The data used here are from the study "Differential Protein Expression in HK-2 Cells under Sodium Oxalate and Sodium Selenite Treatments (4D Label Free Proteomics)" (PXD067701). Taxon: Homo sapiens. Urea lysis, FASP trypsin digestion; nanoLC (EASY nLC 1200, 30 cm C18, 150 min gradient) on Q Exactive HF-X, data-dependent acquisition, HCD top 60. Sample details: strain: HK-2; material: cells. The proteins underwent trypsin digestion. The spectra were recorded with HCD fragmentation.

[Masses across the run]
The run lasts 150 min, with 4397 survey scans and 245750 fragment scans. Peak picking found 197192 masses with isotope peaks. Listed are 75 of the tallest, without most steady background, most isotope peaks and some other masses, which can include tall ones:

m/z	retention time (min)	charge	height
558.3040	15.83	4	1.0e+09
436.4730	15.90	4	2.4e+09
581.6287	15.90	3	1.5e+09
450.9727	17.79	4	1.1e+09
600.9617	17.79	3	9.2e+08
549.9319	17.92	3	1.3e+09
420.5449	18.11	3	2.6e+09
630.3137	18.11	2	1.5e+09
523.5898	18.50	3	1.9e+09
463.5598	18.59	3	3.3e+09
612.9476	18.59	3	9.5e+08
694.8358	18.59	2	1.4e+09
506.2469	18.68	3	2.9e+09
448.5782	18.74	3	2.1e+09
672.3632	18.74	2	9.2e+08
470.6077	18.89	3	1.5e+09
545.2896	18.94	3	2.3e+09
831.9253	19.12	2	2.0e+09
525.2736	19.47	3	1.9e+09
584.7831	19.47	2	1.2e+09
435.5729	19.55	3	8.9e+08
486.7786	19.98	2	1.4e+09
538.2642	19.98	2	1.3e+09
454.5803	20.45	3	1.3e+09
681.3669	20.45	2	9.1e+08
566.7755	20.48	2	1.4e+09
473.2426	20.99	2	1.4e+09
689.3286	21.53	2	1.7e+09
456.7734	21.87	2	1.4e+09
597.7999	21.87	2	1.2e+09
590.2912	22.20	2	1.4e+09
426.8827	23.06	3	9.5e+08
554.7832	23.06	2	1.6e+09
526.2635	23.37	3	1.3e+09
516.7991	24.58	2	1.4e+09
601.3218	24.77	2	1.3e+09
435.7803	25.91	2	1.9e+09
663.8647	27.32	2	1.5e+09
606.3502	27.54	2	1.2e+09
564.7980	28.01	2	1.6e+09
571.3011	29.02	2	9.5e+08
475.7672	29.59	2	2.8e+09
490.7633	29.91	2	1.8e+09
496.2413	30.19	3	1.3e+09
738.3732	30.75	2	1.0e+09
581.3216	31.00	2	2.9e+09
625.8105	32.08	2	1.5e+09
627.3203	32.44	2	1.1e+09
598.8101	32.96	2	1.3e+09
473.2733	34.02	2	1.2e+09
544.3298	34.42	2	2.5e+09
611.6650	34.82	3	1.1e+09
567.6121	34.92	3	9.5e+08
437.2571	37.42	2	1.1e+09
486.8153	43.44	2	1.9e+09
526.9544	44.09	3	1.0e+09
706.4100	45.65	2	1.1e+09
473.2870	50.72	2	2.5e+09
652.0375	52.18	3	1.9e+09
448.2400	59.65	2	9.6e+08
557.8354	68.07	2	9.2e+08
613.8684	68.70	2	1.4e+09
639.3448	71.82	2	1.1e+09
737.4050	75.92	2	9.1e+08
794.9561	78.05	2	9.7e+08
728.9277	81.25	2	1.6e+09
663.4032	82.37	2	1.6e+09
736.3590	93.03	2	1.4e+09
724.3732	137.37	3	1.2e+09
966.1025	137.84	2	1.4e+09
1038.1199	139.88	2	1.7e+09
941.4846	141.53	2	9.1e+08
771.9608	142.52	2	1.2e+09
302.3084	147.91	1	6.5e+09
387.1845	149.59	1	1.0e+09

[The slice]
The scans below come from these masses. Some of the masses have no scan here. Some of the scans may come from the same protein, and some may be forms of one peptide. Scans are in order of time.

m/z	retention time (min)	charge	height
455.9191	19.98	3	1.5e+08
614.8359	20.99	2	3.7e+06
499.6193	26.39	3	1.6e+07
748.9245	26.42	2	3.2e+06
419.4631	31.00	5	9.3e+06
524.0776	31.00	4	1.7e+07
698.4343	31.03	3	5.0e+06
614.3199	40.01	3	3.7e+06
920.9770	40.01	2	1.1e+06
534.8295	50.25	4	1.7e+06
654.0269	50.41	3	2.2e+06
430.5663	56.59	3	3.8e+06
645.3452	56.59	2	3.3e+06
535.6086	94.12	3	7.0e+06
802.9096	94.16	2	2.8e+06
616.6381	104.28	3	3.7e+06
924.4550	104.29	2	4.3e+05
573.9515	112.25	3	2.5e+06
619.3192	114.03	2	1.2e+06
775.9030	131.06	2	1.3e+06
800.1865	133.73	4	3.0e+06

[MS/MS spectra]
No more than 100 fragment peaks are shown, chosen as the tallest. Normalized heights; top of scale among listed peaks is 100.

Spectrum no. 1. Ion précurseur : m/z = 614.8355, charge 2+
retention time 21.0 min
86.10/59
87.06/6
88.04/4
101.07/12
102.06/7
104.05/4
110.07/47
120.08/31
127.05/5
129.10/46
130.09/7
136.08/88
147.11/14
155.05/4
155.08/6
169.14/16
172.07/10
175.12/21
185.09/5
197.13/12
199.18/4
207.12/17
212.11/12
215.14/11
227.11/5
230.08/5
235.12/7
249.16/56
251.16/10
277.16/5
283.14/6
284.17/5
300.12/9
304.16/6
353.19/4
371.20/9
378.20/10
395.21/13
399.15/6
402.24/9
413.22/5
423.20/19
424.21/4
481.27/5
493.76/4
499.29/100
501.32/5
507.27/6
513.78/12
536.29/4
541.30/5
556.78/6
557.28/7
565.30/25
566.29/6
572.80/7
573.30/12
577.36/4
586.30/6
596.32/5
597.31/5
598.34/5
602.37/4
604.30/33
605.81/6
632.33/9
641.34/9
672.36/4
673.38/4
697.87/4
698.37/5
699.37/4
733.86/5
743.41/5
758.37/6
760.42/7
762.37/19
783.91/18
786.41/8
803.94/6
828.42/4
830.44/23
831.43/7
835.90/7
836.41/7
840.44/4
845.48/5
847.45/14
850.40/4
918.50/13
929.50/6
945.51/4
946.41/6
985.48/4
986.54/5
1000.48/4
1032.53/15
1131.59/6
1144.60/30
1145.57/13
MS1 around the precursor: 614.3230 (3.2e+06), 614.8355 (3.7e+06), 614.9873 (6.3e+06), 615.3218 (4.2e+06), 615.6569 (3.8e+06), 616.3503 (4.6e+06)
Interpretation: VPNASC[+57.0215]VQVVR (90%)
Source protein: Pre-mRNA-processing factor 19 (PRPF19, Q9UMS4)
Peaks accounted for: 87.06 = immonium N, 101.07 = immonium Q, 169.14 = a2, 175.12 = y1, 197.13 = b2, 501.32 = y4, 556.78 = y10-NH3^2, 557.28 = y10-NH3^2 13C, 565.30 = y10^2, 743.41 = y6-NH3, 760.42 = y6, 830.44 = y7-NH3, 847.45 = y7, 918.50 = y8, 1032.53 = y9

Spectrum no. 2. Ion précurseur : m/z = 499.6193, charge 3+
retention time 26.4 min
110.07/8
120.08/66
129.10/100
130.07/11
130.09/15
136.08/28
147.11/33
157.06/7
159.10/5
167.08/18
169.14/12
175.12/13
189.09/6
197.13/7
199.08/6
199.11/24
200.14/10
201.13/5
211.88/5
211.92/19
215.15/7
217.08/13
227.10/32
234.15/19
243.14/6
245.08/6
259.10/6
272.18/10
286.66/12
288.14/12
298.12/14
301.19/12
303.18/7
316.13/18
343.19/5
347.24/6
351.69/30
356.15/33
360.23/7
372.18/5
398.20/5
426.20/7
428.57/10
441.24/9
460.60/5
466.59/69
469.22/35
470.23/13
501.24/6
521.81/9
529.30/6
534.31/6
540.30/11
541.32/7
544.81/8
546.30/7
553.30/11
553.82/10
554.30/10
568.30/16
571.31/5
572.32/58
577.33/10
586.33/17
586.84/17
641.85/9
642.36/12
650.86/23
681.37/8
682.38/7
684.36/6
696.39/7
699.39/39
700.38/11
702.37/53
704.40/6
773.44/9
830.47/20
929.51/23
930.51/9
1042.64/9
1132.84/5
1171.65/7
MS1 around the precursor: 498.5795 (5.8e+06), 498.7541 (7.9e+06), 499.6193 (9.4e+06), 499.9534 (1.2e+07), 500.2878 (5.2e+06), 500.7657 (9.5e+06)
Interpretation: VPEELVKPEELSK (99%)
Source protein: Pre-mRNA-processing factor 19 (PRPF19, Q9UMS4)
Peaks accounted for: 129.10 = y1-H2O, 130.09 = y1-NH3, 147.11 = y1, 169.14 = a2, 197.13 = b2, 234.15 = y2, 347.24 = y3, 351.69 = y6^2, 356.15 = int(PEE), 372.18 = int(EEL), 466.59 = y12^3, 521.81 = y9^2, 540.30 = a5, 568.30 = b5, 577.33 = y10-H2O^2, 586.33 = y10^2, 641.85 = y11-H2O^2, 642.36 = y11-NH3^2, 650.86 = y11^2, 684.36 = y6-H2O, 699.39 = y12^2, 702.37 = y6, 830.47 = y7, 1042.64 = y9, 1171.65 = y10

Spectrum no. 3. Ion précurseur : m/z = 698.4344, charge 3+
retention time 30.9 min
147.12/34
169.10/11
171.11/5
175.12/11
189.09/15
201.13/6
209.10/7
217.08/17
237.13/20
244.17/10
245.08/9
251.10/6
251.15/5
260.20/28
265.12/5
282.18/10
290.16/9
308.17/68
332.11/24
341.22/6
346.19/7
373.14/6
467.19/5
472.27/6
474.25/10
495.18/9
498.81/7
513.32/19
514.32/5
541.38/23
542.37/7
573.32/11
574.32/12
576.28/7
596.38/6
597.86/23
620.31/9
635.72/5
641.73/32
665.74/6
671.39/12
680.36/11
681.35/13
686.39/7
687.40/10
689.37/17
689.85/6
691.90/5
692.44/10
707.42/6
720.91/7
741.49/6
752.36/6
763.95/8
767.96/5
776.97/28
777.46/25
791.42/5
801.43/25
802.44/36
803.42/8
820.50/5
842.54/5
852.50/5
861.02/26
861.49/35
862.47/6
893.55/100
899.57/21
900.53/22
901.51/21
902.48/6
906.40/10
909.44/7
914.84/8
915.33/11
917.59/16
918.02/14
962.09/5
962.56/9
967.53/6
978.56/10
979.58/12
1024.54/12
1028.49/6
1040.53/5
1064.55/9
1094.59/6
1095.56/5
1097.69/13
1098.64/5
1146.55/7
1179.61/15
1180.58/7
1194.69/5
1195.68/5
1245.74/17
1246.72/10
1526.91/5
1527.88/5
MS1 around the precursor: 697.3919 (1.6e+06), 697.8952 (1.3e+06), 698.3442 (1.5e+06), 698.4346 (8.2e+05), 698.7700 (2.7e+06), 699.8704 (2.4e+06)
Interpretation: VAHPIRPKPPSATSIPAILK (90%)
Source protein: Pre-mRNA-processing factor 19 (PRPF19, Q9UMS4)
Peaks accounted for: 147.12 = y1, 171.11 = b2, 260.20 = y2, 282.18 = int(IPA), 290.16 = b3-H2O, 308.17 = b3, 498.81 = b9^2, 541.38 = y5, 597.86 = y12^2, 641.73 = y18^3, 692.44 = prec-H2O^3, 741.49 = y7, 767.96 = b15-H2O^2, 776.97 = b15^2, 842.54 = y8, 852.50 = b17-NH3^2, 893.55 = y17^2, 899.57 = b8, 962.09 = y18^2, 979.58 = b9-NH3, 1194.69 = y12, 1195.68 = y12 13C
Probable co-eluting peptide: SEDYVDIVQGNR (2+, m/z 697.84): 175.12 = y1, 217.08 = b2, 332.11 = b3, 346.19 = y3, 573.32 = y5, 801.43 = y7

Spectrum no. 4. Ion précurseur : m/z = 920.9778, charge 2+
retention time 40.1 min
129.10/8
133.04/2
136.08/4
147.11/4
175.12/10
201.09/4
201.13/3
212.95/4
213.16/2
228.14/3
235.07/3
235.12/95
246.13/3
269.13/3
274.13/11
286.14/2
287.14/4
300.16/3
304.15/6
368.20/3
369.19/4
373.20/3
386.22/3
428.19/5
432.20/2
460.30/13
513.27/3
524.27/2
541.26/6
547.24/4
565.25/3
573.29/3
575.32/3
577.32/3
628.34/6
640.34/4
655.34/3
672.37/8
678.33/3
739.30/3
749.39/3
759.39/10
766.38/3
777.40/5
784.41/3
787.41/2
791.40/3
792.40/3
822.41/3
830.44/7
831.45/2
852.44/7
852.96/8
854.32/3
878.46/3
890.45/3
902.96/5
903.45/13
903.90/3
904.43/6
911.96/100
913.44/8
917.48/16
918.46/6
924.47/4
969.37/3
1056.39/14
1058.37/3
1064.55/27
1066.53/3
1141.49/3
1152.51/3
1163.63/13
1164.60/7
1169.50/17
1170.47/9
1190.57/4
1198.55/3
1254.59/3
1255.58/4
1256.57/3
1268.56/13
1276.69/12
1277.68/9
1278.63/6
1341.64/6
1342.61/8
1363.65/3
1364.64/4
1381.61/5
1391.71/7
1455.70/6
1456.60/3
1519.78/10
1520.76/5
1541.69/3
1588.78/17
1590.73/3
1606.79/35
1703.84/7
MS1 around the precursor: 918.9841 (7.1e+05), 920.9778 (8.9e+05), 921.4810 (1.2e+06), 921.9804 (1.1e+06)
Interpretation: HPSQDLVFSASPDATIR (99%)
Source protein: Pre-mRNA-processing factor 19 (PRPF19, Q9UMS4)
Peaks accounted for: 175.12 = y1, 213.16 = int(LV), 235.12 = b2, 304.15 = b3-H2O, 432.20 = b4-H2O, 524.27 = y10-NH3^2, 541.26 = int(PSQDL), 547.24 = b5-H2O, 575.32 = y5, 655.34 = y6-NH3, 672.37 = y6, 678.33 = b6, 749.39 = a7, 759.39 = y7, 777.40 = b7, 830.44 = y8, 852.44 = y16^2, 911.96 = prec-H2O^2, 917.48 = y9, 924.47 = b8, 1064.55 = y10, 1152.51 = b11-NH3, 1163.63 = y11, 1276.69 = y12, 1363.65 = b13-H2O, 1364.64 = b13-H2O 13C, 1381.61 = b13, 1391.71 = y13, 1519.78 = y14, 1588.78 = y15-H2O, 1606.79 = y15, 1703.84 = y16

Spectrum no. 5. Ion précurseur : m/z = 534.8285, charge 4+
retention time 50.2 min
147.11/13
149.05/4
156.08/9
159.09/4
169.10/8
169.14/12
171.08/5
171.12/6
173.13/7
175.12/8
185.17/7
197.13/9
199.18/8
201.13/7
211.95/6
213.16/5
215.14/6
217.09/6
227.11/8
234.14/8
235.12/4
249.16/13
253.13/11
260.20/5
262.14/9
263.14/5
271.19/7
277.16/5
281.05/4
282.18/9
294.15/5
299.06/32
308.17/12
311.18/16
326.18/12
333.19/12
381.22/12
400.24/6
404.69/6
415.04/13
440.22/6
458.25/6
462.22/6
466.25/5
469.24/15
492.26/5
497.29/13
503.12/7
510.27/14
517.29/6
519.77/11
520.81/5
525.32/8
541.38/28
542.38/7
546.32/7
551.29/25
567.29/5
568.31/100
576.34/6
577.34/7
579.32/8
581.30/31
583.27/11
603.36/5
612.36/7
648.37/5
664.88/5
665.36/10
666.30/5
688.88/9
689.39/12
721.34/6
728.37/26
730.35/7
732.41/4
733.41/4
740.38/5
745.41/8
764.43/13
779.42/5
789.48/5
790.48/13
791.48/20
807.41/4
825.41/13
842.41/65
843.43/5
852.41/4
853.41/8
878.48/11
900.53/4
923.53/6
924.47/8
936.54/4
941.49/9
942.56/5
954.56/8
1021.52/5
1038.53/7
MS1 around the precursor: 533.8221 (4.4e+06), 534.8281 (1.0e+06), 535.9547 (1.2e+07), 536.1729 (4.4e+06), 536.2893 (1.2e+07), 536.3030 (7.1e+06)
Interpretation: VAHPIRPK[+43.0058]PPSATSIPAILK (25%)
Source protein: Pre-mRNA-processing factor 19 (PRPF19, Q9UMS4), if the peptide is right
Peaks accounted for: 147.11 = y1, 171.12 = b2, 260.20 = y2, 271.19 = y5^2, 308.17 = b3, 541.38 = y5, 603.36 = b11-H2O^2, 612.36 = b11^2, 689.39 = b13-H2O^2, 733.41 = b14-NH3^2, 942.56 = b8

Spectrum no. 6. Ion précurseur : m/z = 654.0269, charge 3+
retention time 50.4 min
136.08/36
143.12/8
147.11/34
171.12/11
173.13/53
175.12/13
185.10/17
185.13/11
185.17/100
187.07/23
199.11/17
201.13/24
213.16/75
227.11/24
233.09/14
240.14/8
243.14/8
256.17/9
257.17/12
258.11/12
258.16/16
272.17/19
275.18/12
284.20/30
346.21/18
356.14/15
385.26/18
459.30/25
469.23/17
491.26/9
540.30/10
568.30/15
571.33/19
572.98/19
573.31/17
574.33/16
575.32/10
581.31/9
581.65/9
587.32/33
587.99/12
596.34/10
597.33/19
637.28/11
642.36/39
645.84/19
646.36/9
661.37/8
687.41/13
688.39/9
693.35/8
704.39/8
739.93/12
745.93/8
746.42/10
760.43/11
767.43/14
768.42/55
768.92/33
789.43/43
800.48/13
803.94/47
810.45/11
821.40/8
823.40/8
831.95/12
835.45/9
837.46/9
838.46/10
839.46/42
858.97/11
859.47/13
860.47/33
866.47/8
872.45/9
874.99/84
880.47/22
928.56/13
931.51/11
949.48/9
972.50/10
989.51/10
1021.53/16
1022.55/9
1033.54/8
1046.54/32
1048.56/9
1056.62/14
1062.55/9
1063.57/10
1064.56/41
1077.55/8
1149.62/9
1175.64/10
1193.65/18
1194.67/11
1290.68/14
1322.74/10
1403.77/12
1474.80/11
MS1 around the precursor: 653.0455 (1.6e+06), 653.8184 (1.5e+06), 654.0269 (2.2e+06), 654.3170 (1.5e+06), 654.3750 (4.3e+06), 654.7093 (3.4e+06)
Interpretation: TVPEELVKPEELSK[+43.0058]YR (35%)
Source protein: Pre-mRNA-processing factor 19 (PRPF19, Q9UMS4), if the peptide is right
Peaks accounted for: 136.08 = immonium Y, 173.13 = a2, 175.12 = y1, 201.13 = b2, 587.32 = y14^3, 646.36 = y10^2, 767.43 = y12^2, 768.42 = b7, 831.95 = y13^2, 838.46 = y6, 880.47 = y14^2, 949.48 = y7-H2O, 1046.54 = y8-H2O, 1064.56 = y8, 1175.64 = y9-NH3

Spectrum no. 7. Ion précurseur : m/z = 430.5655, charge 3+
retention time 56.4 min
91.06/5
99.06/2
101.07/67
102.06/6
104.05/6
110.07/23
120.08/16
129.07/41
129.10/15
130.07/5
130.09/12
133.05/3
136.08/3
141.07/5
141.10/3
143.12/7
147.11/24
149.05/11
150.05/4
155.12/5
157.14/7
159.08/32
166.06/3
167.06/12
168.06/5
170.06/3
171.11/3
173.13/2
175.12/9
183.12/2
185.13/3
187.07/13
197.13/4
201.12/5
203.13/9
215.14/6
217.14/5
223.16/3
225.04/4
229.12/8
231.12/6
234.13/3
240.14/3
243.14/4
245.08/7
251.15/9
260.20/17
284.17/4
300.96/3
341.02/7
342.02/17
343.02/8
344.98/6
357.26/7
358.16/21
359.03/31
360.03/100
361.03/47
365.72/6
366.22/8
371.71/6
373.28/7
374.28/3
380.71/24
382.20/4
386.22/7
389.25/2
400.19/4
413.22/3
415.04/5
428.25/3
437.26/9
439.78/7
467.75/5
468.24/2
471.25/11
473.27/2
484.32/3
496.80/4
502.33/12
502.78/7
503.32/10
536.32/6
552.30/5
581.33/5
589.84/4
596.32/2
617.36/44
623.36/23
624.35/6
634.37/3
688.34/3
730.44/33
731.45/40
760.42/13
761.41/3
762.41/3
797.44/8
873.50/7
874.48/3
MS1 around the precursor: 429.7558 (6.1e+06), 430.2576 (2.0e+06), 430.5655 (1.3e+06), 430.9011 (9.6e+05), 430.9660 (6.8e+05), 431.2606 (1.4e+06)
Interpretation: DAVMLHSFTLR (99%)
Source protein: Pre-mRNA-processing factor 19 (PRPF19, Q9UMS4)
Peaks accounted for: 104.05 = immonium M, 110.07 = immonium H, 120.08 = immonium F, 159.08 = a2, 175.12 = y1, 187.07 = b2, 371.71 = y6-H2O^2, 380.71 = y6^2, 389.25 = y3, 428.25 = y7-H2O^2, 437.26 = y7^2, 502.78 = y8^2, 536.32 = y4, 552.30 = y9^2, 623.36 = y5, 760.42 = y6, 873.50 = y7

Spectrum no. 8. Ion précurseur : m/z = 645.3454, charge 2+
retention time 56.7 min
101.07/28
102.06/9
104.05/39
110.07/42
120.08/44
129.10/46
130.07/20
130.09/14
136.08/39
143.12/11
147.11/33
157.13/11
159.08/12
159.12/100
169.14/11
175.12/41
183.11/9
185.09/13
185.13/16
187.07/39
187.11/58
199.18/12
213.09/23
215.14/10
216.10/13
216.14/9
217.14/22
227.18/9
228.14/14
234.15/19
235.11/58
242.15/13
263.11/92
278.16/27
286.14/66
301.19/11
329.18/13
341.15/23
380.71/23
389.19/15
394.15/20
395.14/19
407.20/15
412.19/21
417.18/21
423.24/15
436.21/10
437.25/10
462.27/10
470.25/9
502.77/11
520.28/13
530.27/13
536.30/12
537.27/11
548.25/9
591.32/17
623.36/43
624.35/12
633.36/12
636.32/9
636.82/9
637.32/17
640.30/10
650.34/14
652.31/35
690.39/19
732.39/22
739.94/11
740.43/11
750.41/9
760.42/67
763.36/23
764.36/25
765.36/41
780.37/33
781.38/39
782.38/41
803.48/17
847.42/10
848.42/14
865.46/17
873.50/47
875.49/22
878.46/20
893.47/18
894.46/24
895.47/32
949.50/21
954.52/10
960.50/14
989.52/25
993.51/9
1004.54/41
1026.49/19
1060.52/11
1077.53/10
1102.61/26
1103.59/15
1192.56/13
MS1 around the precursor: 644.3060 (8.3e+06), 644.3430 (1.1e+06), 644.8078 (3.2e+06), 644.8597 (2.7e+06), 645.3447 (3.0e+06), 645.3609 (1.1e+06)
Same neutral mass as scan 7, in a different charge state and at about the same time. Recurring here: scan 7's b2, y1, y5, y6, y6^2, y7, y7^2 and y8^2.
Interpretation: DAVMLHSFTLR (99%)
Source protein: Pre-mRNA-processing factor 19 (PRPF19, Q9UMS4)
Peaks accounted for: 104.05 = immonium M, 110.07 = immonium H, 120.08 = immonium F, 159.08 = a2, 175.12 = y1, 187.07 = b2, 286.14 = b3, 380.71 = y6^2, 389.19 = a4, 417.18 = b4, 437.25 = y7^2, 502.77 = y8^2, 530.27 = b5, 623.36 = y5, 636.82 = prec-NH3^2, 760.42 = y6, 873.50 = y7, 1004.54 = y8

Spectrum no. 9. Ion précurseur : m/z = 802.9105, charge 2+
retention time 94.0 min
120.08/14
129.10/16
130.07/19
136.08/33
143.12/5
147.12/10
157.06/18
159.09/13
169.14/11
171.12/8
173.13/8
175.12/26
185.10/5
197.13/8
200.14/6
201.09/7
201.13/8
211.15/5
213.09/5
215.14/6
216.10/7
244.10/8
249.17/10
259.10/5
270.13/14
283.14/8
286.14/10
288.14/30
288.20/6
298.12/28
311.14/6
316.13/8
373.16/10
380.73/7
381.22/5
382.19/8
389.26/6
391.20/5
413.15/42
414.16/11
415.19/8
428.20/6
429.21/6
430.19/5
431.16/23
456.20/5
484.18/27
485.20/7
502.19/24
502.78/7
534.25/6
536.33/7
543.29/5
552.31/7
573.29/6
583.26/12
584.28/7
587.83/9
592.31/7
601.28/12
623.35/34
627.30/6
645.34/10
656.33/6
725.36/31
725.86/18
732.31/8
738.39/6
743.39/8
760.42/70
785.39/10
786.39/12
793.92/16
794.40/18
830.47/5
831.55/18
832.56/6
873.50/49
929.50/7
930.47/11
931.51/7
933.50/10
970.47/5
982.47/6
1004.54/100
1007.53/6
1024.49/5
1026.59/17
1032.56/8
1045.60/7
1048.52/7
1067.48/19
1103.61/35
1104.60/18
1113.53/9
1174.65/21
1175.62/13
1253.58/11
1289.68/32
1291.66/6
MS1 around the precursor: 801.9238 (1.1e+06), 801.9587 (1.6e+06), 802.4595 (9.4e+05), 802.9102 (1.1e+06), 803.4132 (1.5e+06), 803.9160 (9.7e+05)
Against scan 8, the neutral mass is about 315.13 Da heavier. Shared peaks include scan 8's y1, y5, y6, y7, y8 and y8^2. Shifted by that mass: scan 8's b2 to 502.19 (b4 here), b3 to 601.28 (b5 here), b4 to 732.31 (b6 here).
Interpretation: EWDAVMLHSFTLR (99%)
Source protein: Pre-mRNA-processing factor 19 (PRPF19, Q9UMS4)
Peaks accounted for: 120.08 = immonium F, 143.12 = int(AV-CO), 159.09 = immonium W, 171.12 = int(AV), 175.12 = y1, 197.13 = int(TL-H2O), 215.14 = int(TL), 286.14 = int(DAV), 288.14 = a2, 288.20 = y2, 298.12 = b2-H2O, 316.13 = b2, 373.16 = int(WDA), 382.19 = int(MLH), 389.26 = y3, 413.15 = b3-H2O, 431.16 = b3, 484.18 = b4-H2O, 502.19 = b4, 502.78 = y8^2, 536.33 = y4, 552.31 = y9^2, 583.26 = b5-H2O, 587.83 = y10^2, 601.28 = b5, 623.35 = y5, 645.34 = y11^2, 732.31 = b6, 738.39 = y12^2, 743.39 = y6-NH3, 760.42 = y6, 794.40 = prec-NH3^2, 873.50 = y7, 982.47 = b8, 1004.54 = y8, 1103.61 = y9, 1174.65 = y10, 1289.68 = y11

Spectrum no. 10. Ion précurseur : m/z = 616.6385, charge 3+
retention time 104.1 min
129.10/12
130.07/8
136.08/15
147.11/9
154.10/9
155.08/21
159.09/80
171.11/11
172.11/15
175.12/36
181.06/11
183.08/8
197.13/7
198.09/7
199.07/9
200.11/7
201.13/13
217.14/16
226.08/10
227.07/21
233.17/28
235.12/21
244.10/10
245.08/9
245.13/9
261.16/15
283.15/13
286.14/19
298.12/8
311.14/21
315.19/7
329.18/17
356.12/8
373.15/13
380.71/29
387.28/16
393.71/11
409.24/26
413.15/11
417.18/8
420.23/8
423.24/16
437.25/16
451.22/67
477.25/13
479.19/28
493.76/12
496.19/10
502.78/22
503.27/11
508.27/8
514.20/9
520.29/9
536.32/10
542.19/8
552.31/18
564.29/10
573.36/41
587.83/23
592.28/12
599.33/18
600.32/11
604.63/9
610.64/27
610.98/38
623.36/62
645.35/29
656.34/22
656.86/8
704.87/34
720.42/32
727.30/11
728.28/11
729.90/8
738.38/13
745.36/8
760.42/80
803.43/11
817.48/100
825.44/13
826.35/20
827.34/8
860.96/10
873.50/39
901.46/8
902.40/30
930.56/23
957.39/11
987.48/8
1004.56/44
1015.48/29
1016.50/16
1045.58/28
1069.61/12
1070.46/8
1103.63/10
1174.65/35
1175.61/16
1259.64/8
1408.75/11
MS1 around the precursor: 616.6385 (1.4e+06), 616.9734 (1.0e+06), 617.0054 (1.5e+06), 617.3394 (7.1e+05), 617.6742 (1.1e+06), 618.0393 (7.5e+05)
Relative to scan 9, this peptide measures about 243.09 Da heavier. Shared peaks include scan 9's y6, y7, y8^2, y9^2, y10, y10^2, y11^2 and y12^2.
Interpretation: QDEWDAVMLHSFTLR (99%)
Source protein: Pre-mRNA-processing factor 19 (PRPF19, Q9UMS4)
Peaks accounted for: 159.09 = immonium W, 175.12 = y1, 226.08 = b2-H2O, 227.07 = b2-NH3, 244.10 = b2, 286.14 = int(DAV), 356.12 = b3-NH3, 380.71 = y6^2, 417.18 = int(DAVM), 437.25 = y7^2, 493.76 = y8-H2O^2, 502.78 = y8^2, 536.32 = y4, 542.19 = b4-NH3, 552.31 = y9^2, 587.83 = y10^2, 623.36 = y5, 645.35 = y11^2, 738.38 = y12^2, 760.42 = y6, 826.35 = b7-H2O, 827.34 = b7-NH3, 873.50 = y7, 957.39 = b8-H2O, 1070.46 = b9-H2O, 1174.65 = y10

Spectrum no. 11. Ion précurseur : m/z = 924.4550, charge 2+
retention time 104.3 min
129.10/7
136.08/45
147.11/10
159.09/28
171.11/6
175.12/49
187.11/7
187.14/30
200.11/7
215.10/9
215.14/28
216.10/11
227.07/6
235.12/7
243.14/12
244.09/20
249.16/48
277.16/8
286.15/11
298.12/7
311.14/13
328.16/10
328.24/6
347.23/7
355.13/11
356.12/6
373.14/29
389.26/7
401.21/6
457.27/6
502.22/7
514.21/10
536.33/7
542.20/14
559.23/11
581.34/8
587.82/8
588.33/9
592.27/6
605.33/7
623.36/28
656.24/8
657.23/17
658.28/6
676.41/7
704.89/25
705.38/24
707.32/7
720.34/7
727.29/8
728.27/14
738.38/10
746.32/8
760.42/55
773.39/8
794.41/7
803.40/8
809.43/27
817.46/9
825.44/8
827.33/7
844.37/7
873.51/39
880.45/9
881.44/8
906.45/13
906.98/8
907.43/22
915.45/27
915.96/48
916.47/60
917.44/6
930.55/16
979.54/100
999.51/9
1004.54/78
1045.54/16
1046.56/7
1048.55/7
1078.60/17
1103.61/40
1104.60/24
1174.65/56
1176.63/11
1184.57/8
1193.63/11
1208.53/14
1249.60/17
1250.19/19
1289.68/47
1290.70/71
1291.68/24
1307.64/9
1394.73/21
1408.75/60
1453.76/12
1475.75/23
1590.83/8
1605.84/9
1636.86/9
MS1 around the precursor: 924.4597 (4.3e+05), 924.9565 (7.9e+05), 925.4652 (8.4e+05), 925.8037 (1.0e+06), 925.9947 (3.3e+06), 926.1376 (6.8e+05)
Same neutral mass as scan 10, in a different charge state and at about the same time. The peaks in common include scan 10's y1, y4, y5, y6, y7, y10, y10^2 and y12^2.
Interpretation: QDEWDAVMLHSFTLR (99%)
Source protein: Pre-mRNA-processing factor 19 (PRPF19, Q9UMS4)
Peaks accounted for: 159.09 = immonium W, 175.12 = y1, 216.10 = a2, 227.07 = b2-NH3, 244.09 = b2, 286.15 = int(DAV), 355.13 = b3-H2O, 356.12 = b3-NH3, 373.14 = b3, 389.26 = y3, 536.33 = y4, 542.20 = b4-NH3, 587.82 = y10^2, 605.33 = y5-H2O, 623.36 = y5, 656.24 = b5-H2O, 657.23 = b5-NH3, 728.27 = b6-NH3, 738.38 = y12^2, 760.42 = y6, 794.41 = y13-NH3^2, 827.33 = b7-NH3, 844.37 = b7, 873.51 = y7, 915.45 = prec-H2O^2, 915.96 = prec-H2O^2 13C, 1004.54 = y8, 1103.61 = y9, 1174.65 = y10, 1208.53 = b10-NH3, 1289.68 = y11, 1290.70 = y11 13C, 1475.75 = y12

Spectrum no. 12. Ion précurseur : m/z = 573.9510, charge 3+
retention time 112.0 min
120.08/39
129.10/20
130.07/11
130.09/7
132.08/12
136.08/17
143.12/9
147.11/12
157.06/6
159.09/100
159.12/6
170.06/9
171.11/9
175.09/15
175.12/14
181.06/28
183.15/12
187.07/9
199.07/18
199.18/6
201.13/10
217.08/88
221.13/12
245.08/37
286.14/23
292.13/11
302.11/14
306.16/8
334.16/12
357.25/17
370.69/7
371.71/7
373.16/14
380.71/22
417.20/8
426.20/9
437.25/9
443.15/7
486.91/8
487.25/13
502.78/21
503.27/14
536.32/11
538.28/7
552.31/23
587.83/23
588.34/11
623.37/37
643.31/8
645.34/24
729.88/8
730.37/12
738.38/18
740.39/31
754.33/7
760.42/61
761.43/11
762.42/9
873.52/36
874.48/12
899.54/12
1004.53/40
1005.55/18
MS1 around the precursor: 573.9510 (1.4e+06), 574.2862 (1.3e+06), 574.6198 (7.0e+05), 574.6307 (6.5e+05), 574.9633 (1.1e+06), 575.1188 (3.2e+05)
Against scan 9, the neutral mass is about 115.02 Da heavier. The peaks in common include that scan's y1, y4, y6, y8^2, y9^2, y10^2, y11^2 and y12^2.
Interpretation: DEWDAVMLHSFTLR (99%)
Source protein: Pre-mRNA-processing factor 19 (PRPF19, Q9UMS4)
Peaks accounted for: 120.08 = immonium F, 143.12 = int(AV-CO), 159.09 = immonium W, 171.11 = int(AV), 175.12 = y1, 217.08 = a2, 245.08 = b2, 286.14 = int(DAV), 302.11 = int(WD), 371.71 = y6-H2O^2, 373.16 = int(WDA), 380.71 = y6^2, 437.25 = y7^2, 502.78 = y8^2, 536.32 = y4, 552.31 = y9^2, 587.83 = y10^2, 645.34 = y11^2, 738.38 = y12^2, 760.42 = y6

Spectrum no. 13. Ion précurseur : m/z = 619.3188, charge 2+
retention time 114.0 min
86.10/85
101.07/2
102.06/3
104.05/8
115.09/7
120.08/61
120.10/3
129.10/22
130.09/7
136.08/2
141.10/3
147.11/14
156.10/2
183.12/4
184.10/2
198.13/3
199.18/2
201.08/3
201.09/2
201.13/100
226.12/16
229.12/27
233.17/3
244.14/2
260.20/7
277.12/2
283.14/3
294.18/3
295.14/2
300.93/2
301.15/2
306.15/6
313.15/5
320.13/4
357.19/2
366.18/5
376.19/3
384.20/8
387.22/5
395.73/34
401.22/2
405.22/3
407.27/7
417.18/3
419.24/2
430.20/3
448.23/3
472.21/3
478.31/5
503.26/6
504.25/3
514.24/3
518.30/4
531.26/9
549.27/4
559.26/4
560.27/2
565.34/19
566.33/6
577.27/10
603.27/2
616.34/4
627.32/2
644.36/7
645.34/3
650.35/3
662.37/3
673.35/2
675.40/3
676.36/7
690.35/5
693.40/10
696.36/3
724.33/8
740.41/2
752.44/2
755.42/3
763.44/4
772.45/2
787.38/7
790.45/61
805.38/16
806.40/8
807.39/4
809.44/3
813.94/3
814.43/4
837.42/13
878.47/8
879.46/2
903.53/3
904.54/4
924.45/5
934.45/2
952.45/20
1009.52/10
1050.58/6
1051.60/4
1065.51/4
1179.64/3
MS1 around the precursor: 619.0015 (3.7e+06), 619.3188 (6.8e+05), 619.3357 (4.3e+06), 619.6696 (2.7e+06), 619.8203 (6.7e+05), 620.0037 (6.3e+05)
Interpretation: DIMDINEIFK (90%)
Source protein: Syntaxin-7 (STX7, O15400)
Peaks accounted for: 86.10 = immonium L/I, 102.06 = immonium E, 104.05 = immonium M, 120.08 = immonium F, 129.10 = y1-H2O, 130.09 = y1-NH3, 147.11 = y1, 201.13 = a2, 229.12 = b2, 294.18 = y2, 407.27 = y3, 472.21 = int(DINE), 504.25 = int(NEIF), 518.30 = y4-H2O, 650.35 = y5, 763.44 = y6, 878.47 = y7, 1009.52 = y8

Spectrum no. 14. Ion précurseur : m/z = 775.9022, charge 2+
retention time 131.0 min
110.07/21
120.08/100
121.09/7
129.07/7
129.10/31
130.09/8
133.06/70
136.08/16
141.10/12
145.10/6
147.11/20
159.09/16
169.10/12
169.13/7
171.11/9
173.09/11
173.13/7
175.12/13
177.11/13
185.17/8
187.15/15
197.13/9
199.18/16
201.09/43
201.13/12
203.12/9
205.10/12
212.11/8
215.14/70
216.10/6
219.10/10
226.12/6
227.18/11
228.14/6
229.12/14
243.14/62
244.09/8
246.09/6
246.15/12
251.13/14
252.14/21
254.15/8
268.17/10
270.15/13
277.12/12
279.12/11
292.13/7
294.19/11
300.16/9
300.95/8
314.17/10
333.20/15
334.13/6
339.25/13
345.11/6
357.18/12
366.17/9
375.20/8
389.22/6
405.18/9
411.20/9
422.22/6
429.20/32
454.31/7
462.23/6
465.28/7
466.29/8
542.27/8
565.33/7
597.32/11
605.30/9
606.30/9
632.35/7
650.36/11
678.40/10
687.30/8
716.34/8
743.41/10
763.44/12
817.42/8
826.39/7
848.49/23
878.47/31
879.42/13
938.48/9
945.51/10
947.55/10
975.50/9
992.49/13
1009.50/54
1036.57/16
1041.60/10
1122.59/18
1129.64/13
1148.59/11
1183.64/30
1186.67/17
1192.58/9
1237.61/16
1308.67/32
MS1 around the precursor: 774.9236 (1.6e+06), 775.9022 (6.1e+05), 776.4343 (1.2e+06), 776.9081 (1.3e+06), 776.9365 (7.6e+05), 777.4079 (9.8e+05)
Against scan 13, this peptide measures about 313.17 Da heavier. Recurring here: that scan's y1, y2, y5, y6, y7 and y8. Shifted by that mass: scan 13's b2 to 542.27 (b5 here).
Interpretation: LEADIMDINEIFK (99%)
Source protein: Syntaxin-7 (STX7, O15400)
Peaks accounted for: 120.08 = immonium F, 121.09 = immonium F 13C, 129.10 = y1-H2O, 130.09 = y1-NH3, 147.11 = y1, 215.14 = a2, 243.14 = b2, 294.19 = y2, 314.17 = b3, 357.18 = int(INE), 411.20 = b4-H2O, 429.20 = b4, 542.27 = b5, 632.35 = y5-H2O, 650.36 = y5, 763.44 = y6, 878.47 = y7, 992.49 = y8-NH3, 1009.50 = y8, 1122.59 = y9, 1237.61 = y10, 1308.67 = y11

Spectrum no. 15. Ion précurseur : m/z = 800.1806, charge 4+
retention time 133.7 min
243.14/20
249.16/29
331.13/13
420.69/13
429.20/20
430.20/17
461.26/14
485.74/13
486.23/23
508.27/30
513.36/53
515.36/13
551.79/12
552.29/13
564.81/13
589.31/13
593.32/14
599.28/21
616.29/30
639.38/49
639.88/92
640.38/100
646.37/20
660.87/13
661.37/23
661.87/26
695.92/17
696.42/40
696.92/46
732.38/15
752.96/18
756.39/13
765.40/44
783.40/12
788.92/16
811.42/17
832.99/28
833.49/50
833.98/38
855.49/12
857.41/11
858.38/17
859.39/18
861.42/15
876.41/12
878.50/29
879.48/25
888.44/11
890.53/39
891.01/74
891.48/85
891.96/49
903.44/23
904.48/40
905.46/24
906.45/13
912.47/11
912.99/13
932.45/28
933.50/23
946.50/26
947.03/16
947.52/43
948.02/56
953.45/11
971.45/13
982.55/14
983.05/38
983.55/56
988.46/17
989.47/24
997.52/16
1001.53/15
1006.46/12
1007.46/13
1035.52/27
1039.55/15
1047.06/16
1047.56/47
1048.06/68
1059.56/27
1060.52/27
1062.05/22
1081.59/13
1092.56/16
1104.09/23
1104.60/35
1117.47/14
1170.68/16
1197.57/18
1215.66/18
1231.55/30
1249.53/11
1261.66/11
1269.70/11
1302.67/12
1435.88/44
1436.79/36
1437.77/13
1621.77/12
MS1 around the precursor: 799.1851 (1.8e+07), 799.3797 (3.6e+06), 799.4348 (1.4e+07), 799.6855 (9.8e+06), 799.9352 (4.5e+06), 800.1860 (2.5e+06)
Interpretation: GRPEPLDLHLGMFLPTLLHQATAEQQER (90%)
Source protein: Isoform 2 of Peroxisomal acyl-coenzyme A oxidase 1 (ACOX1, Q15067-2) (or a close relative)
Peaks accounted for: 508.27 = b9^2, 564.81 = b10^2, 593.32 = b11^2, 599.28 = y10^2, 732.38 = b13^2, 765.40 = b7, 788.92 = b14^2, 811.42 = y14^2, 861.42 = y7, 932.45 = y8, 997.52 = b9-H2O, 1035.52 = y18^2, 1047.56 = y27^3, 1060.52 = y9, 1197.57 = y10

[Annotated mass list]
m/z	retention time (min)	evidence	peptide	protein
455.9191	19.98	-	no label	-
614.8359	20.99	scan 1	VPNASC[+57.0215]VQVVR	PRPF19
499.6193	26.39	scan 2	VPEELVKPEELSK	PRPF19
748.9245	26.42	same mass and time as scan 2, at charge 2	VPEELVKPEELSK	PRPF19
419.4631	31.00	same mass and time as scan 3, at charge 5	VAHPIRPKPPSATSIPAILK	PRPF19
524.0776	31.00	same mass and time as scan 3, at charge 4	VAHPIRPKPPSATSIPAILK	PRPF19
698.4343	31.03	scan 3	VAHPIRPKPPSATSIPAILK	PRPF19
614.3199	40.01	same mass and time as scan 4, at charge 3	HPSQDLVFSASPDATIR	PRPF19
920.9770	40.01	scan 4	HPSQDLVFSASPDATIR	PRPF19
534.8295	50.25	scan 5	VAHPIRPK[+43.0058]PPSATSIPAILK (only a guess)	PRPF19, if the peptide is right
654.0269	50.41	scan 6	TVPEELVKPEELSK[+43.0058]YR (only a guess)	PRPF19, if the peptide is right
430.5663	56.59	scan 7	DAVMLHSFTLR	PRPF19
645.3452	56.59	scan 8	DAVMLHSFTLR	PRPF19
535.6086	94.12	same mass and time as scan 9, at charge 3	EWDAVMLHSFTLR	PRPF19
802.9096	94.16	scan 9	EWDAVMLHSFTLR	PRPF19
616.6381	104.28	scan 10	QDEWDAVMLHSFTLR	PRPF19
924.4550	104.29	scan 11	QDEWDAVMLHSFTLR	PRPF19
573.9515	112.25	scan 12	DEWDAVMLHSFTLR	PRPF19
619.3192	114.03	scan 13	DIMDINEIFK	STX7
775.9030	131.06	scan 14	LEADIMDINEIFK	STX7
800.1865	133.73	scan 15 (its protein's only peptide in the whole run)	GRPEPLDLHLGMFLPTLLHQATAEQQER	ACOX1 (or a close relative) (rests on one peptide)

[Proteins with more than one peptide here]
- Scans 1, 2, 3, 4, 7, 8, 9, 10, 11 and 12: 8 peptides of Pre-mRNA-processing factor 19 (PRPF19, Q9UMS4). These scans cover residues 57-76, 79-93, 194-206, 273-289 and 293-303 of its 504 residues. Scans 5 and 6 may belong here too.
- Scans 13 and 14: 2 peptides of Syntaxin-7 (STX7, O15400). These scans cover residues 178-190 of its 261 residues.